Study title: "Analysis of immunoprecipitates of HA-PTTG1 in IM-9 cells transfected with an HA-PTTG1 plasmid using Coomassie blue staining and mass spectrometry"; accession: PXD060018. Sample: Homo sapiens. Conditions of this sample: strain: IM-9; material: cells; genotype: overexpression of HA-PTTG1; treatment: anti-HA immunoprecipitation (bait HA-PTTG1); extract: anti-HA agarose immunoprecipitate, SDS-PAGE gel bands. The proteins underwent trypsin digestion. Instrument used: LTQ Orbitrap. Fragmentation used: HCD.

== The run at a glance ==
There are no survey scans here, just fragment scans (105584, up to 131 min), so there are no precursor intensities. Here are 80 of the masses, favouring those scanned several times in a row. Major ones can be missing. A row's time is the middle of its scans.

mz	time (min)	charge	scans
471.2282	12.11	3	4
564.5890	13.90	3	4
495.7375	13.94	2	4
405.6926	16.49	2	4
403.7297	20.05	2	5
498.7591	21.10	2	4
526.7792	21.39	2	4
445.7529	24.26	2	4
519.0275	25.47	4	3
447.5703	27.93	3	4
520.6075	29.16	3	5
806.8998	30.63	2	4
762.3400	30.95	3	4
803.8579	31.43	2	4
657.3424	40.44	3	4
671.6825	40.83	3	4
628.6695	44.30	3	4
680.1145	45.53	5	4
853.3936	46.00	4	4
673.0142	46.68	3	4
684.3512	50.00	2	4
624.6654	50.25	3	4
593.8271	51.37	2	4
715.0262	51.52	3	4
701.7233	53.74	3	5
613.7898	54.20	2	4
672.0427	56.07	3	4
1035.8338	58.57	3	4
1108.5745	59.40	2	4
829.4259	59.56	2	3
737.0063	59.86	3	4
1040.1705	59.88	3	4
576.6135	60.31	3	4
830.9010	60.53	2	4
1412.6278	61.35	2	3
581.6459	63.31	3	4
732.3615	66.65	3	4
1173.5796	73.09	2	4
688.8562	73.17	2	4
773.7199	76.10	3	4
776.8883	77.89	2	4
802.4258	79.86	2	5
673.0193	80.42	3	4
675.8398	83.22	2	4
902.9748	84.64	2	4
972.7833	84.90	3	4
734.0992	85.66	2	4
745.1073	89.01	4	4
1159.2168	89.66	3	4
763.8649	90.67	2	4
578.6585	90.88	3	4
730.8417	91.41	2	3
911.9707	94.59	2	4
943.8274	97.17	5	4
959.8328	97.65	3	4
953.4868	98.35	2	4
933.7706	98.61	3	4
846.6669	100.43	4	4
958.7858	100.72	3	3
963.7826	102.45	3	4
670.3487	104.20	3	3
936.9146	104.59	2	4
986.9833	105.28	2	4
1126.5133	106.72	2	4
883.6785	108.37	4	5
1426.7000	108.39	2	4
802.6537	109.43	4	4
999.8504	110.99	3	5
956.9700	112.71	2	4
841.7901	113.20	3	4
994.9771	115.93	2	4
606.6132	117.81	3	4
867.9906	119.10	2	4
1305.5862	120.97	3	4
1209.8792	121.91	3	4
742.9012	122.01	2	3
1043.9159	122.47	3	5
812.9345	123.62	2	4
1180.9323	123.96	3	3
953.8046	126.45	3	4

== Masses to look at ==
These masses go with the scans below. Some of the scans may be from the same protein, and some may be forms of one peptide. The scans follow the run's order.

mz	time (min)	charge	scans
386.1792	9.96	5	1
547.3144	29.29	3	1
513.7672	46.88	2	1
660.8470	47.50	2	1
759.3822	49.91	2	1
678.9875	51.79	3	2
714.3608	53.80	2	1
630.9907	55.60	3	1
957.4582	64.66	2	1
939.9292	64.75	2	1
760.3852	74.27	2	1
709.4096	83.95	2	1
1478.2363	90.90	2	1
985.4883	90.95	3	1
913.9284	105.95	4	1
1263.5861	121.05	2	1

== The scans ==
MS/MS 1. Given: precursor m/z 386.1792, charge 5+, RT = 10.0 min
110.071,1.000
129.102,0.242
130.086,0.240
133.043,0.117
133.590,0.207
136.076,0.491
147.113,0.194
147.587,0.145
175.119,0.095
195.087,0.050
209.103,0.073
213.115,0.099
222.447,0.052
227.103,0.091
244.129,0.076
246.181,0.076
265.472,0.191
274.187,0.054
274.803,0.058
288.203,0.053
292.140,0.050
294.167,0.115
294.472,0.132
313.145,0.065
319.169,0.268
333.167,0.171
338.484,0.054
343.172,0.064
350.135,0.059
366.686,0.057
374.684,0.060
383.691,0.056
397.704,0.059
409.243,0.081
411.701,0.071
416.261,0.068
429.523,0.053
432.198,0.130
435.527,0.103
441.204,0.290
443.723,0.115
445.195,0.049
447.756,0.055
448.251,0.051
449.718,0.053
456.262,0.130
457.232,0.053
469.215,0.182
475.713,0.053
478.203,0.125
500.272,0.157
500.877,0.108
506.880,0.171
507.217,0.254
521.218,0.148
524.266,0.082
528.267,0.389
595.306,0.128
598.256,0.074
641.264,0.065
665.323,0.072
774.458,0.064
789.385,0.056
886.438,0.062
Annotation: [(147.113, "y1 +K"), (246.181, "y2 +V"), (409.243, "y3 +Y"), (524.266, "y4 +D"), (595.306, "y5 +A"), (366.686, "y6(2+) +H"), (789.385, "y7 +G"), (886.438, "y8 +P"), (443.723, "y8(2+)"), (294.167, "b2 +RH"), (147.587, "b2(2+)"), (457.232, "b3 +Y"), (528.267, "b4 +A"), (665.323, "b5 +H"), (333.167, "b5(2+)"), (222.447, "b5(3+)"), (383.691, "b6(2+) +T"), (441.204, "b7(2+) +D"), (294.472, "b7(3+)"), (521.218, "b8(2+) +C(+57.02)"), (598.256, "b10(2+) +PG"), (506.880, "b13(3+) +HAD"), (129.102, "y1-H2O"), (130.086, "y1-NH3"), (374.684, "b6-H2O(2+)"), (432.198, "b7-H2O(2+)"), (500.272, "a4"), (195.087, "internal GH"), (209.103, "internal AH"), (292.140, "internal PGH"), (350.135, "internal ADY"), (478.203, "internal PGHAD"), (641.264, "internal PGHADY"), (110.071, "Imm-H"), (133.043, "Imm-C(cam)"), (136.076, "Imm-Y"), (507.217, "b13(3+)+i")]
Candidates, best first: {"RHYAHTDC(+57.02)PGHADYVK": "99%"}

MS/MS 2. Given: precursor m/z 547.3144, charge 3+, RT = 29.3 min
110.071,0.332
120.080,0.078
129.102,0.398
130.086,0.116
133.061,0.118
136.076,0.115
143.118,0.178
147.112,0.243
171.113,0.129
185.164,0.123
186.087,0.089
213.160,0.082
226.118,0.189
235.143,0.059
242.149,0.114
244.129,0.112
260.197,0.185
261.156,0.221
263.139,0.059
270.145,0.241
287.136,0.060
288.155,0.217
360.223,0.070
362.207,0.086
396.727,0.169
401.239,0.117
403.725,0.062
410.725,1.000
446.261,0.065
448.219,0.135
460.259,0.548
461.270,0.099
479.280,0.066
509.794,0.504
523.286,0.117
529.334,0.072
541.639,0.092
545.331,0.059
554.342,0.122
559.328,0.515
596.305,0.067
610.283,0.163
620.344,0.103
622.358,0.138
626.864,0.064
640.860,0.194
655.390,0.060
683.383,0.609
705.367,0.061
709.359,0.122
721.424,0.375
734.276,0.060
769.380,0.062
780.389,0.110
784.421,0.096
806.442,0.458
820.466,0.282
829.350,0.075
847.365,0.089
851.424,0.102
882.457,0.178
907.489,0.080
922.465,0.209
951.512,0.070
Annotation: [(147.112, "y1 +K"), (261.156, "y2 +N"), (360.223, "y3 +V"), (523.286, "y4 +Y"), (622.358, "y5 +V"), (721.424, "y6 +V"), (479.280, "y8(2+) +HV"), (554.342, "b5"), (683.383, "b6 +E"), (410.725, "b7(2+) +H"), (460.259, "b8(2+) +V"), (509.794, "b9(2+) +V"), (559.328, "b10(2+) +V"), (640.860, "b11(2+) +Y"), (129.102, "y1-H2O"), (130.086, "y1-NH3"), (244.129, "y2-NH3"), (655.390, "a6"), (541.639, "prec-NH3(3+)"), (820.466, "prec(2+)"), (143.118, "internal IG-CO"), (171.113, "internal IG"), (235.143, "internal VY-CO"), (242.149, "internal QI"), (263.139, "internal VY"), (362.207, "internal VVY"), (110.071, "Imm-H"), (136.076, "Imm-Y")]
Candidates, best first: {"RQIGVEHVVVYVNK": "99%"}

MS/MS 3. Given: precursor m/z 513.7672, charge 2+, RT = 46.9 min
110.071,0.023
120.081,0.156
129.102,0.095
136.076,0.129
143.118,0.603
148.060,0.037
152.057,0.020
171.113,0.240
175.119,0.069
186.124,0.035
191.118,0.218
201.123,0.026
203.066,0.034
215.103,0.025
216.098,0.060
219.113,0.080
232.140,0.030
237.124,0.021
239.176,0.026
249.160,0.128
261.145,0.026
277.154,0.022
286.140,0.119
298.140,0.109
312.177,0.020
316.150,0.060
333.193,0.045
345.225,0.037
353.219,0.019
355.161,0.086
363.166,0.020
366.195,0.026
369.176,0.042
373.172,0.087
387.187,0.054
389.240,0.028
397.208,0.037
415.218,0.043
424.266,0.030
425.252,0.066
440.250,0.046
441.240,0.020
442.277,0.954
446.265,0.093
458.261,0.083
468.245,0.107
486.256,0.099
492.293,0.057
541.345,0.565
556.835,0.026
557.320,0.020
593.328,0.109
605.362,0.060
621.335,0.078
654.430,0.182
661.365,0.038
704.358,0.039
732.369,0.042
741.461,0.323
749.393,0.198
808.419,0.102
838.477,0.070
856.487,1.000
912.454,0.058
Annotation: [(148.060, "y1 +E"), (261.145, "y2 +L"), (389.240, "y3 +K"), (446.265, "y4 +G"), (593.328, "y5 +F"), (808.419, "y7 +SQ"), (219.113, "b2 +AF"), (704.358, "y6-NH3"), (191.118, "a2"), (120.081, "Imm-F")]
Candidates, best first: {"AFSQFGKLE": "85%"}

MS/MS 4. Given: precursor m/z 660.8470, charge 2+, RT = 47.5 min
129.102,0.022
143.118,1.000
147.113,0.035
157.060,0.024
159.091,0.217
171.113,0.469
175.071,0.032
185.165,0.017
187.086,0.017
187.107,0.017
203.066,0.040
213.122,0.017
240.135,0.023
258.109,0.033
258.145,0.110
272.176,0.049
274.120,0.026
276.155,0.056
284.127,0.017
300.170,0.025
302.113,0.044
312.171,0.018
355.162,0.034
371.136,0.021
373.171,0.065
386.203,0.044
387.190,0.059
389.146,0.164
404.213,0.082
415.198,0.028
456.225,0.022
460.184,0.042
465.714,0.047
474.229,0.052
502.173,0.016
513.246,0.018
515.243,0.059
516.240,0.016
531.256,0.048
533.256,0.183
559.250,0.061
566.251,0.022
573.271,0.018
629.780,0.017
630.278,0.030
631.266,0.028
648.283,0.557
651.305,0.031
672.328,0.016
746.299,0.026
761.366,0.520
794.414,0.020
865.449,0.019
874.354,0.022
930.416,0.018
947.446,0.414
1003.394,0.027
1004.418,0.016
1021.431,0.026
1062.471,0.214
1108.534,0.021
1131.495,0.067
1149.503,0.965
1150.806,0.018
Annotation: [(147.113, "y1 +K"), (276.155, "y2 +E"), (404.213, "y3 +Q"), (533.256, "y4 +E"), (258.145, "b2 +KE"), (387.190, "b3 +E"), (672.328, "b5 +ER"), (129.102, "y1-H2O"), (386.203, "y3-H2O"), (515.243, "y4-H2O"), (240.135, "b2-H2O"), (513.246, "b8-NH3(2+)")]
Candidates, best first: {"KEEERLEQEK picked at isotope +3": "85%"}

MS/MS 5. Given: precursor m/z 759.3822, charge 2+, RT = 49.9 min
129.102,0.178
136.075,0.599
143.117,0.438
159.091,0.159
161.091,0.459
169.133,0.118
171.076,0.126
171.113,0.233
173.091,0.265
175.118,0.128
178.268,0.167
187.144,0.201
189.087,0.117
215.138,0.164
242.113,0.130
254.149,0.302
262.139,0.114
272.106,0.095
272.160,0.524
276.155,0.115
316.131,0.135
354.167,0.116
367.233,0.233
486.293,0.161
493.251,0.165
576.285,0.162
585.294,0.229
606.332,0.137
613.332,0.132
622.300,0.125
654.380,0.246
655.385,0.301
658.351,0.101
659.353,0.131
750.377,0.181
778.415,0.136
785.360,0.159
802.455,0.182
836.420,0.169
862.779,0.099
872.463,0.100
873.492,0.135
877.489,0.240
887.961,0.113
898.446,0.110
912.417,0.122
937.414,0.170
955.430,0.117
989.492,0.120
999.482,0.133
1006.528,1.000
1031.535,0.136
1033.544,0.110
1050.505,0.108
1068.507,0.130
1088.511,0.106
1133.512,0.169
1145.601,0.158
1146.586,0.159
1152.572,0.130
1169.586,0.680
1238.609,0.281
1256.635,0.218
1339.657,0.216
Annotation: [(161.091, "y2 +AA"), (262.139, "y3 +T"), (1133.512, "y11"), (171.113, "b2 +GI"), (272.160, "b3 +T"), (778.415, "b8"), (877.489, "b9 +V"), (1006.528, "b10 +E"), (1169.586, "b11 +Y"), (585.294, "b11(2+)"), (1256.635, "b12 +S"), (254.149, "b3-H2O"), (367.233, "b4-H2O"), (989.492, "b10-NH3"), (1152.572, "b11-NH3"), (576.285, "b11-H2O(2+)"), (1238.609, "b12-H2O"), (1339.657, "b13-H2O"), (143.117, "a2"), (750.377, "prec-H2O(2+)"), (171.076, "internal ST-H2O"), (173.091, "internal TA"), (187.144, "internal IT-CO"), (189.087, "internal ST"), (215.138, "internal IT"), (136.075, "Imm-Y")]
Candidates, best first: {"GITINAAHVEYSTAA": "99%"}

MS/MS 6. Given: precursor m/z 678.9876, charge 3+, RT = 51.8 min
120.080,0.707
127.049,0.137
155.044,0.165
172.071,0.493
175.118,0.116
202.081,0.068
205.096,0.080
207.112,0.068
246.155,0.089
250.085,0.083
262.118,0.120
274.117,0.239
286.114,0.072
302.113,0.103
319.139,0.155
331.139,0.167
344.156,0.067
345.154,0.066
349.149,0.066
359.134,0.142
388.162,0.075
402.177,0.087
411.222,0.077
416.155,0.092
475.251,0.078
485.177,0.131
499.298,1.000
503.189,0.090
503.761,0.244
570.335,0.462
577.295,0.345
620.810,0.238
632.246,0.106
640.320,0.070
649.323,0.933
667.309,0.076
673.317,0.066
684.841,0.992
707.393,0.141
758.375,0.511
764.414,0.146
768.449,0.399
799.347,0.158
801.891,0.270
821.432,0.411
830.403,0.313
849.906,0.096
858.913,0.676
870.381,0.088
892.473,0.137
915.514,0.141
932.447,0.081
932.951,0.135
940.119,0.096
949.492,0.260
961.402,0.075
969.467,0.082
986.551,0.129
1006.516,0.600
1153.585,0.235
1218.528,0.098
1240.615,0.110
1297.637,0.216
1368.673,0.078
Annotation: [(175.118, "y1 +R"), (246.155, "y2 +A"), (499.298, "y5 +PGV"), (570.335, "y6 +A"), (707.393, "y7 +H"), (764.414, "y8 +G"), (821.432, "y9 +G"), (411.222, "y9(2+)"), (892.473, "y10 +A"), (949.492, "y11 +G"), (475.251, "y11(2+)"), (1006.516, "y12 +G"), (503.761, "y12(2+)"), (1153.585, "y13 +F"), (577.295, "y13(2+)"), (1240.615, "y14 +S"), (620.810, "y14(2+)"), (1297.637, "y15 +G"), (649.323, "y15(2+)"), (1368.673, "y16 +A"), (684.841, "y16(2+)"), (758.375, "y17(2+) +F"), (801.891, "y18(2+) +S"), (830.403, "y19(2+) +G"), (858.913, "y20(2+) +G"), (932.447, "y21(2+) +F"), (172.071, "b2 +GN"), (319.139, "b3 +F"), (640.320, "y15-H2O(2+)"), (849.906, "y20-H2O(2+)"), (155.044, "b2-NH3"), (302.113, "b3-NH3"), (359.134, "b4-NH3"), (416.155, "b5-NH3"), (503.189, "b6-NH3"), (673.317, "prec-NH3(3+)"), (202.081, "internal GGS"), (205.096, "internal FG"), (262.118, "internal NF"), (349.149, "internal FGGS"), (120.080, "Imm-F"), (932.951, "y21(2+)+i")]
Candidates, best first: {"GNFGGSFAGSFGGAGGHAPGVAR": "99%"}

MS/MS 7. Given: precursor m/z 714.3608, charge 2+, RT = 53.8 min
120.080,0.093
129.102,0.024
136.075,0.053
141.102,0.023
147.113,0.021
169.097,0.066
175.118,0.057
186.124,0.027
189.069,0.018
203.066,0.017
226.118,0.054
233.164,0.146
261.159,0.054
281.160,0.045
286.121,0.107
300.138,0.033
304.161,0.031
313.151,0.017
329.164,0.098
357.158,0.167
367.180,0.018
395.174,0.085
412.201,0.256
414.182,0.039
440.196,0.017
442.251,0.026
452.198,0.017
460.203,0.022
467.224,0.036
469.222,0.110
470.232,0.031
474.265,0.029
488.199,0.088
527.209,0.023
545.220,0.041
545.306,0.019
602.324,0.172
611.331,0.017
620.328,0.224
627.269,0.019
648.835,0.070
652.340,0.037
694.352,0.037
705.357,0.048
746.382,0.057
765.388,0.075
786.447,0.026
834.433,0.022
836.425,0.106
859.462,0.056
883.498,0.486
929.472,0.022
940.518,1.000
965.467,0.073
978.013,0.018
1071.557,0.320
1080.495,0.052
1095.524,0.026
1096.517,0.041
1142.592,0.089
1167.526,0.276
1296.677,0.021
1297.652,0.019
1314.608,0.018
Annotation: [(175.118, "y1 +R"), (304.161, "y2 +E"), (474.265, "y4 +GI"), (545.306, "y5 +A"), (602.324, "y6 +G"), (786.447, "y8 +AL"), (883.498, "y9 +P"), (442.251, "y9(2+)"), (940.518, "y10 +G"), (1071.557, "y11 +M"), (1142.592, "y12 +A"), (620.328, "y13(2+) +P"), (1296.677, "y14 +G"), (648.835, "y14(2+)"), (189.069, "b2 +MG"), (286.121, "b3 +P"), (357.158, "b4 +A"), (488.199, "b5 +M"), (545.220, "b6 +G"), (527.209, "b6-H2O"), (329.164, "a4"), (460.203, "a5"), (705.357, "prec-H2O(2+)"), (141.102, "internal PA-CO"), (169.097, "internal PA"), (226.118, "internal GPA"), (300.138, "internal PAM")]
Candidates, best first: {"MGPAMGPALGAGIER": "99%"}

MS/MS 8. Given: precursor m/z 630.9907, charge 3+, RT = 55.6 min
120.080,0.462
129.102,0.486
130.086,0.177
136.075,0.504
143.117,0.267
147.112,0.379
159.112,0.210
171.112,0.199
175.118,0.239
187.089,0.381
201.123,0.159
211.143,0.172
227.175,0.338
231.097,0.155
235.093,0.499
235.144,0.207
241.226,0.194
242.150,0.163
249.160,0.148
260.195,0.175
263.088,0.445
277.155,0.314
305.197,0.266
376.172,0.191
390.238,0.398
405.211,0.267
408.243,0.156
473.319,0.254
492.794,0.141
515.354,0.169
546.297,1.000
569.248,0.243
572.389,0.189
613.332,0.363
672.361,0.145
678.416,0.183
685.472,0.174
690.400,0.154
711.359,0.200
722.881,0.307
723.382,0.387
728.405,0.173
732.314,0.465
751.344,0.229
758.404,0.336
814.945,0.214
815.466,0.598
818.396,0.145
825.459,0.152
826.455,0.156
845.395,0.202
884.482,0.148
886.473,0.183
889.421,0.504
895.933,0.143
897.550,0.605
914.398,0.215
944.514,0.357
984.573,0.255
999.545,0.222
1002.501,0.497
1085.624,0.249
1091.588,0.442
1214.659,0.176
Annotation: [(175.118, "y1 +R"), (473.319, "y4 +GIK"), (572.389, "y5 +V"), (685.472, "y6 +L"), (897.550, "y8 +PD"), (984.573, "y9 +S"), (492.794, "y9(2+)"), (1085.624, "y10 +T"), (1214.659, "y11 +E"), (672.361, "y12(2+) +E"), (722.881, "y13(2+) +T"), (758.404, "y14(2+) +A"), (814.945, "y15(2+) +L"), (263.088, "b2 +MM"), (376.172, "b3 +L"), (235.093, "a2"), (723.382, "y13(2+)+i")]
Candidates, best first: {"MMLATEETSPDLVGIKR": "99%"}

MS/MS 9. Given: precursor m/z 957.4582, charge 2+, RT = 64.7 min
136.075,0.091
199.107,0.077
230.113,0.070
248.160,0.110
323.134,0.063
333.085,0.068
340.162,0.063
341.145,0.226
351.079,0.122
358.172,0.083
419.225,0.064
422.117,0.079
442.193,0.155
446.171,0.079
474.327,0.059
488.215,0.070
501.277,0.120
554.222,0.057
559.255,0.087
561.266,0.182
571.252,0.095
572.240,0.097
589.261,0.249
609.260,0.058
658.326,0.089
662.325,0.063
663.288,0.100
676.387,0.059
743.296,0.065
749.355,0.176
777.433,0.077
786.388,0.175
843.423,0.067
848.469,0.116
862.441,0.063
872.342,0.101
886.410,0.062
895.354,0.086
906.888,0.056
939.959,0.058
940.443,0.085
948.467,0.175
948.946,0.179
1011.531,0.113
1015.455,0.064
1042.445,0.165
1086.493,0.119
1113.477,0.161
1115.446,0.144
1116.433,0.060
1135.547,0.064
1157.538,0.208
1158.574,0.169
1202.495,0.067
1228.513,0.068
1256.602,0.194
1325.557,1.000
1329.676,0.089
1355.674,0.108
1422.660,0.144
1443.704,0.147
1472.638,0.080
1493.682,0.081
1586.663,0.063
Annotation: [(501.277, "y4"), (786.388, "y7 +GPM"), (1015.455, "y9 +ND"), (1086.493, "y10 +A"), (1157.538, "y11 +A"), (1256.602, "y12 +V"), (1355.674, "y13 +V"), (333.085, "b3 +DGC(+57.02)"), (446.171, "b4 +I"), (559.255, "b5 +L"), (658.326, "b6 +V"), (862.441, "y16-H2O(2+)"), (1493.682, "b15-NH3"), (948.467, "prec-H2O(2+)"), (948.946, "prec-NH3(2+)")]
Candidates, best first: {"DGC(+57.02)ILVVAANDGPMPQTR": "90%"}

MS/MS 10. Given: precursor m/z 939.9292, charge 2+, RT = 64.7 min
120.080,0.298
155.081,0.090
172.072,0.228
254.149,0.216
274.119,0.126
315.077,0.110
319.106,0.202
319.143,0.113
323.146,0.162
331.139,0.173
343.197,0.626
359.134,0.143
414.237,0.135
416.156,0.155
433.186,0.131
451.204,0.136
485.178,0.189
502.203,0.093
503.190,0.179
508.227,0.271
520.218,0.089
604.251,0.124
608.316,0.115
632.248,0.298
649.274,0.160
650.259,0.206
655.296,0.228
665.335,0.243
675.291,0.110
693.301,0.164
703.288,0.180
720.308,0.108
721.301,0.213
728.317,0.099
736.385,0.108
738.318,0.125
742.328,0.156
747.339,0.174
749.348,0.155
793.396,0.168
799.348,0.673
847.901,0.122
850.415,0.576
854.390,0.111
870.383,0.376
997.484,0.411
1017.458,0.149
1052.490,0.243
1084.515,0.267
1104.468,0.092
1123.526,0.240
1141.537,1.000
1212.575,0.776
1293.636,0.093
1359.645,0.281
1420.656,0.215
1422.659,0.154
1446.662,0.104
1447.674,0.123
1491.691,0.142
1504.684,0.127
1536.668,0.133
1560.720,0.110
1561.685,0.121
Against scan 6, the neutral mass is about 156.10 Da lighter. The peaks in common include that scan's b2 and b3. Moved by the same mass: scan 6's y5 to 343.197 (y4 here), y6 to 414.237 (y5 here), y8 to 608.316 (y7 here), y9 to 665.335 (y8 here), y11 to 793.396 (y10 here).
Annotation: [(343.197, "y4"), (414.237, "y5 +A"), (608.316, "y7 +GH"), (665.335, "y8 +G"), (793.396, "y10 +GA"), (850.415, "y11 +G"), (997.484, "y12 +F"), (1084.515, "y13 +S"), (1141.537, "y14 +G"), (1212.575, "y15 +A"), (1359.645, "y16 +F"), (1446.662, "y17 +S"), (1560.720, "y19 +GG"), (854.390, "y20(2+) +F"), (172.072, "b2 +GN"), (319.143, "b3 +F"), (433.186, "b5 +GG"), (520.218, "b6 +S"), (738.318, "b8 +FA"), (1536.668, "b18"), (1123.526, "y14-H2O"), (359.134, "b4-NH3"), (416.156, "b5-NH3"), (502.203, "b6-H2O"), (503.190, "b6-NH3"), (649.274, "b7-H2O"), (650.259, "b7-NH3"), (720.308, "b8-H2O"), (721.301, "b8-NH3"), (155.081, "internal PG"), (254.149, "internal PGV"), (323.146, "internal AGGH"), (120.080, "Imm-F"), (1447.674, "y17+i")]
Candidates, best first: {"GNFGGSFAGSFGGAGGHAPGVA": "99%"}

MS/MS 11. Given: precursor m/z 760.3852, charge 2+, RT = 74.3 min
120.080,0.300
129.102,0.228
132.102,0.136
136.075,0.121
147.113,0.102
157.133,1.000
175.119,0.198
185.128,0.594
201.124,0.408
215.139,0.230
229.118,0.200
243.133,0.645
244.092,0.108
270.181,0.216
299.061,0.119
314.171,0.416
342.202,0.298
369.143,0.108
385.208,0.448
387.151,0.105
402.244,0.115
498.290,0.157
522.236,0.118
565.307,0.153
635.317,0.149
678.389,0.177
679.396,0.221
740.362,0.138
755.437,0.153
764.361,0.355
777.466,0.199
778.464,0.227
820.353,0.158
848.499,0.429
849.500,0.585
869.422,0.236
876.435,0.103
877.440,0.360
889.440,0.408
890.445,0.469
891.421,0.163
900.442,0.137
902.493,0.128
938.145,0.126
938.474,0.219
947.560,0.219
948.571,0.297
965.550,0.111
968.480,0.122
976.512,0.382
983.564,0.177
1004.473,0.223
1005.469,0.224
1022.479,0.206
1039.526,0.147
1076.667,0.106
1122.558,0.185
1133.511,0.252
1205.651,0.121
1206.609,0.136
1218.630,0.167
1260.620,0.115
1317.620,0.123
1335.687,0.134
Annotation: [(132.102, "y1 +L"), (1022.479, "y9"), (1206.609, "y11 +AL"), (185.128, "b2 +AI"), (314.171, "b3 +E"), (385.208, "b4 +A"), (498.290, "b5 +L"), (755.437, "b7 +KE"), (902.493, "b8 +F"), (1260.620, "b11 +NED"), (1317.620, "b12 +G"), (1004.473, "y9-H2O"), (1005.469, "y9-NH3"), (157.133, "a2"), (244.092, "internal DGA"), (120.080, "Imm-F")]
Candidates, best first: {"AIEALKEFNEDGAL": "99%"}

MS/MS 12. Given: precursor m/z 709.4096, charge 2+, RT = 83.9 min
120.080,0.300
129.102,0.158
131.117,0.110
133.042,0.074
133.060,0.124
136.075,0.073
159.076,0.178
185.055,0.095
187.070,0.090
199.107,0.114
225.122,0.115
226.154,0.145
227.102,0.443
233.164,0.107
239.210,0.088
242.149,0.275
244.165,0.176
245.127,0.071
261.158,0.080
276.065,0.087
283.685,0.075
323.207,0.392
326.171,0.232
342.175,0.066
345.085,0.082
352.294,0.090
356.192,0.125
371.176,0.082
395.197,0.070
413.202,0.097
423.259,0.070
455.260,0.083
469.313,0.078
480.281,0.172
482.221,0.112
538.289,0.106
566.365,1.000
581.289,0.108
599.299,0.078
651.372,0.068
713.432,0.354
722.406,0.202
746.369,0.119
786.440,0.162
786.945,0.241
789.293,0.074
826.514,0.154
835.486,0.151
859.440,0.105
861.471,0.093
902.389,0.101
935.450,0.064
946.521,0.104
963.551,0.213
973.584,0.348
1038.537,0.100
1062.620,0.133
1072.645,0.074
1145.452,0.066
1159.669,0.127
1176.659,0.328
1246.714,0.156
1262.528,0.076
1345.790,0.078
Annotation: [(423.259, "y3 +YLK"), (538.289, "y4 +D"), (651.372, "y5 +L"), (722.406, "y6 +A"), (835.486, "y7 +I"), (963.551, "y8 +Q"), (1062.620, "y9 +V"), (1176.659, "y10 +N"), (242.149, "b2 +LQ"), (356.192, "b3 +N"), (455.260, "b4 +V"), (129.102, "y1-H2O"), (946.521, "y8-NH3"), (225.122, "b2-NH3"), (342.175, "internal QNV"), (136.075, "Imm-Y")]
Candidates, best first: {"LQNVQIALDYLK": "99%"}

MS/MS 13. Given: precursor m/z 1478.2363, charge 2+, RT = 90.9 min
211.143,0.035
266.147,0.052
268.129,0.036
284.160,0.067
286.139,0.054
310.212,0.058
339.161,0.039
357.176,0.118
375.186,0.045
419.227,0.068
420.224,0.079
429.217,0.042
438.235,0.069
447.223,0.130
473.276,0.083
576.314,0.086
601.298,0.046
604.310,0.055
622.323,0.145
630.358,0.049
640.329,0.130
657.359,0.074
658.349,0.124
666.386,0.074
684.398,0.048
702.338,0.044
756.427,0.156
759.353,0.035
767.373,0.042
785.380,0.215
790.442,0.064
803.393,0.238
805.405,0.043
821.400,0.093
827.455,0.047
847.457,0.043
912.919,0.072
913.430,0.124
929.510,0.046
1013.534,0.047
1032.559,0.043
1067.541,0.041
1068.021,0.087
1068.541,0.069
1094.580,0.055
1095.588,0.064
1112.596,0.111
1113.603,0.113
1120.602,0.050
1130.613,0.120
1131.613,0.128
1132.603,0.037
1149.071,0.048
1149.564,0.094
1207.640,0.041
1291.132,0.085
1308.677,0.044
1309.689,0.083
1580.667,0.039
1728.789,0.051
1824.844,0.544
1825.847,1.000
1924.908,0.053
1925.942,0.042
Annotation: [(576.314, "y5"), (790.442, "y7 +TL"), (1120.602, "y11"), (1207.640, "y12 +S"), (1308.677, "y13 +T"), (1824.844, "y18"), (912.919, "y18(2+)"), (1067.541, "y21(2+) +PLV"), (1149.071, "y22(2+) +Y"), (375.186, "b4"), (658.349, "b7 +PSV"), (821.400, "b8 +Y"), (1130.613, "b11 +PLV"), (286.139, "b3-H2O"), (357.176, "b4-H2O"), (640.329, "b7-H2O"), (803.393, "b8-H2O"), (1013.534, "b10-H2O"), (1112.596, "b11-H2O"), (266.147, "internal PSV-H2O"), (284.160, "internal PSV"), (310.212, "internal PLV"), (447.223, "internal PSVY"), (473.276, "internal VYPL"), (657.359, "internal PSVYPL"), (1113.603, "b11-H2O+i"), (1131.613, "b11+i"), (1149.564, "y22(2+)+i"), (1309.689, "y13+i"), (1825.847, "y18+i")]
Candidates, best first: {"TTTAPSVYPLVPGC(+57.02)SDTSGSSVTLGC(+57.02)LVK picked at isotope +1": "90%"}

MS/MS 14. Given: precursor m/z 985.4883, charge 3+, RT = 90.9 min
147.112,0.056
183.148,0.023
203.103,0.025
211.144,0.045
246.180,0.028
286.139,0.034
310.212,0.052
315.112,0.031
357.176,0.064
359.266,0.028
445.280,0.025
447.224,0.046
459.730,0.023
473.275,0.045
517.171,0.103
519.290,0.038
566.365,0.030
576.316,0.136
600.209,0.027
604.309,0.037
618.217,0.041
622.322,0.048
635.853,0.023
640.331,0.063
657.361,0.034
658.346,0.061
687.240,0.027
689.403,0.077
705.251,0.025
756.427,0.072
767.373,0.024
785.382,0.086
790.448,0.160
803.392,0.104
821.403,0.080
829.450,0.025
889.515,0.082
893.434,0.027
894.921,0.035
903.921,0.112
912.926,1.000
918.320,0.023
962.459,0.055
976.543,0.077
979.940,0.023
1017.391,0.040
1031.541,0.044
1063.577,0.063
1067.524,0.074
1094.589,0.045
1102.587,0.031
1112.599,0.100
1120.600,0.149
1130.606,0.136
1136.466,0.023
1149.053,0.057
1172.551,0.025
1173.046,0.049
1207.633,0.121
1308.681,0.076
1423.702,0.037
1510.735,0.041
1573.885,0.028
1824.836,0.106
Annotation: [(147.112, "y1 +K"), (246.180, "y2 +V"), (359.266, "y3 +L"), (519.290, "y4 +C(+57.02)"), (576.316, "y5 +G"), (689.403, "y6 +L"), (790.448, "y7 +T"), (889.515, "y8 +V"), (976.543, "y9 +S"), (1063.577, "y10 +S"), (1120.600, "y11 +G"), (1207.633, "y12 +S"), (1308.681, "y13 +T"), (1423.702, "y14 +D"), (1510.735, "y15 +S"), (1824.836, "y18 +PGC(+57.02)"), (912.926, "y18(2+)"), (962.459, "y19(2+) +V"), (1067.524, "y21(2+) +PL"), (1149.053, "y22(2+) +Y"), (203.103, "b2 +TT"), (658.346, "b7"), (821.403, "b8 +Y"), (1031.541, "b10 +PL"), (1130.606, "b11 +V"), (1102.587, "y11-H2O"), (903.921, "y18-H2O(2+)"), (286.139, "b3-H2O"), (357.176, "b4-H2O"), (640.331, "b7-H2O"), (803.392, "b8-H2O"), (1112.599, "b11-H2O"), (183.148, "internal PL-CO"), (211.144, "internal PL"), (310.212, "internal PLV"), (315.112, "internal PGC(+57.02)"), (447.224, "internal PSVY"), (473.275, "internal VYPL"), (517.171, "internal PGC(+57.02)SD"), (618.217, "internal PGC(+57.02)SDT"), (657.361, "internal PSVYPL")]
Candidates, best first: {"TTTAPSVYPLVPGC(+57.02)SDTSGSSVTLGC(+57.02)LVK": "99%"}

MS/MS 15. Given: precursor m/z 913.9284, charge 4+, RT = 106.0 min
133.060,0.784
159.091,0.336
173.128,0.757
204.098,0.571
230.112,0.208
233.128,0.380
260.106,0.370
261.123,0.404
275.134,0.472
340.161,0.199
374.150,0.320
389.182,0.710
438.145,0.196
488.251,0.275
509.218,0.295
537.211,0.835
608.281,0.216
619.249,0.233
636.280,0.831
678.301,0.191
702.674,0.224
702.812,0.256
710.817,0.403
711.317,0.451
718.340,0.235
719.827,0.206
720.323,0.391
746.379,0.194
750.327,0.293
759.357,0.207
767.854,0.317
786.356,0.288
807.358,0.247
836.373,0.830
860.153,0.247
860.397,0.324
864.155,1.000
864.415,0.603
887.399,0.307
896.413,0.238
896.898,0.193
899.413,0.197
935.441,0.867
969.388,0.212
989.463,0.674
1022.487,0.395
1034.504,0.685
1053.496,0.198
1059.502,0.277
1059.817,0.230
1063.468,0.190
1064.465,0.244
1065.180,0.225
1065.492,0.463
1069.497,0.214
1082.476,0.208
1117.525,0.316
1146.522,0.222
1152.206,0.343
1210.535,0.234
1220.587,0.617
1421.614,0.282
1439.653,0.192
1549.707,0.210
Annotation: [(1082.476, "y12"), (260.106, "b3 +MGA"), (374.150, "b4 +N"), (608.281, "b12(2+)"), (786.356, "b16(2+)"), (935.441, "b20(2+)"), (1064.465, "y12-H2O")]
Candidates, best first: {"MGANSLERMGPAMGPALGAGIERMGLAMGGGGGASFDR picked at isotope +2": "55%", "MGAN(+0.98)SLERMGPAMGPALGAGIERMGLAMGGGGGASFDR picked at isotope +1": "5%"}

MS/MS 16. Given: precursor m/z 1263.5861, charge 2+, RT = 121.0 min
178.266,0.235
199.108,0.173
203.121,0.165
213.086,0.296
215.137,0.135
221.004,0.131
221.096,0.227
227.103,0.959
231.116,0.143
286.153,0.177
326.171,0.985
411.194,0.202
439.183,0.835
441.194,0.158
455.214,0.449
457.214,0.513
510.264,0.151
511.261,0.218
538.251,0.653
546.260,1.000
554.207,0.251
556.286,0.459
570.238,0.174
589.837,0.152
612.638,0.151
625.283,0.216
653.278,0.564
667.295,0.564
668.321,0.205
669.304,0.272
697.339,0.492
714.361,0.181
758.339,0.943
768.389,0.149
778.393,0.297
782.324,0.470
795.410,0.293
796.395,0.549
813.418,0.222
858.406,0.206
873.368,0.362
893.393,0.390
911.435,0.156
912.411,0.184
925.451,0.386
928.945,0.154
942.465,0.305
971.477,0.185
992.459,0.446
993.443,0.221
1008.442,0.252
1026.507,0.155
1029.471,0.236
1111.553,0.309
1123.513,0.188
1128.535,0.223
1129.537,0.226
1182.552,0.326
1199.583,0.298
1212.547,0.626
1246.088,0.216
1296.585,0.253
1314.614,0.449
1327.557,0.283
Annotation: [(221.096, "y2 +MA"), (546.260, "y5 +PEV"), (758.339, "y7 +PD"), (873.368, "y8 +D"), (1212.547, "y11 +PIE"), (1327.557, "y12 +D"), (286.153, "b2 +VW"), (457.214, "b4 +GN"), (556.286, "b5 +V"), (714.361, "b7 +GT"), (813.418, "b8 +V"), (942.465, "b9 +E"), (1128.535, "b10 +W"), (1199.583, "b11 +A"), (1314.614, "b12 +D"), (697.339, "b7-NH3"), (795.410, "b8-H2O"), (796.395, "b8-NH3"), (925.451, "b9-NH3"), (1182.552, "b11-NH3"), (1296.585, "b12-H2O"), (326.171, "internal DPI"), (439.183, "internal PDPE"), (455.214, "internal DPIE"), (538.251, "internal PDPEV"), (667.295, "internal PIEDPD"), (1129.537, "b10+i")]
Candidates, best first: {"VWGNVGTVEWADPIEDPDPEVMA": "90%"}

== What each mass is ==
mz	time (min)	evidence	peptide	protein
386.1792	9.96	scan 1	RHYAHTDC(+57.02)PGHADYVK	TUFM
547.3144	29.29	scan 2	RQIGVEHVVVYVNK	TUFM
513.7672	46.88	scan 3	AFSQFGKLE	SYNCRIP
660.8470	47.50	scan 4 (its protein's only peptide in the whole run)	KEEERLEQEK picked at isotope +3	EIF5B (rests on one peptide)
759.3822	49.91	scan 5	GITINAAHVEYSTAA	TUFM
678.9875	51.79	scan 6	GNFGGSFAGSFGGAGGHAPGVAR	HNRNPM
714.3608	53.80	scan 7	MGPAMGPALGAGIER	HNRNPM
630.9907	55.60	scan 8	MMLATEETSPDLVGIKR	DST
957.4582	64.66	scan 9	DGC(+57.02)ILVVAANDGPMPQTR	TUFM
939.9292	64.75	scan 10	GNFGGSFAGSFGGAGGHAPGVA	HNRNPM
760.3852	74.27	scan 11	AIEALKEFNEDGAL	SYNCRIP
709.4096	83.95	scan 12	LQNVQIALDYLK	DST
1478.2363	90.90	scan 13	TTTAPSVYPLVPGC(+57.02)SDTSGSSVTLGC(+57.02)LVK picked at isotope +1	-
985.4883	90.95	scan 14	TTTAPSVYPLVPGC(+57.02)SDTSGSSVTLGC(+57.02)LVK	-
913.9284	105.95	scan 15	MGANSLERMGPAMGPALGAGIERMGLAMGGGGGASFDR picked at isotope +2 (uncertain)	HNRNPM, if the peptide is right
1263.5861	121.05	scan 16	VWGNVGTVEWADPIEDPDPEVMA	SYNCRIP

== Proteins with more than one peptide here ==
- Scans 1, 2, 5 and 9: 4 peptides of Elongation factor Tu, mitochondrial (TUFM, P49411). These scans cover residues 108-138, 148-165 and 172-185 of its 455 residues.
- Scans 3, 11 and 16: 3 peptides of Heterogeneous nuclear ribonucleoprotein Q (SYNCRIP, O60506). These scans cover residues 61-74, 313-335 and 357-365 of its 623 residues.
- Scans 6, 7 and 10: 3 peptides of Heterogeneous nuclear ribonucleoprotein M (HNRNPM, P52272). These scans cover residues 592-606 and 628-650 of its 730 residues. Scan 15 may belong here too.
- Scans 8 and 12: 2 peptides of Dystonin (DST, Q03001). These scans cover residues 93-104 and 5237-5253 of its 7570 residues.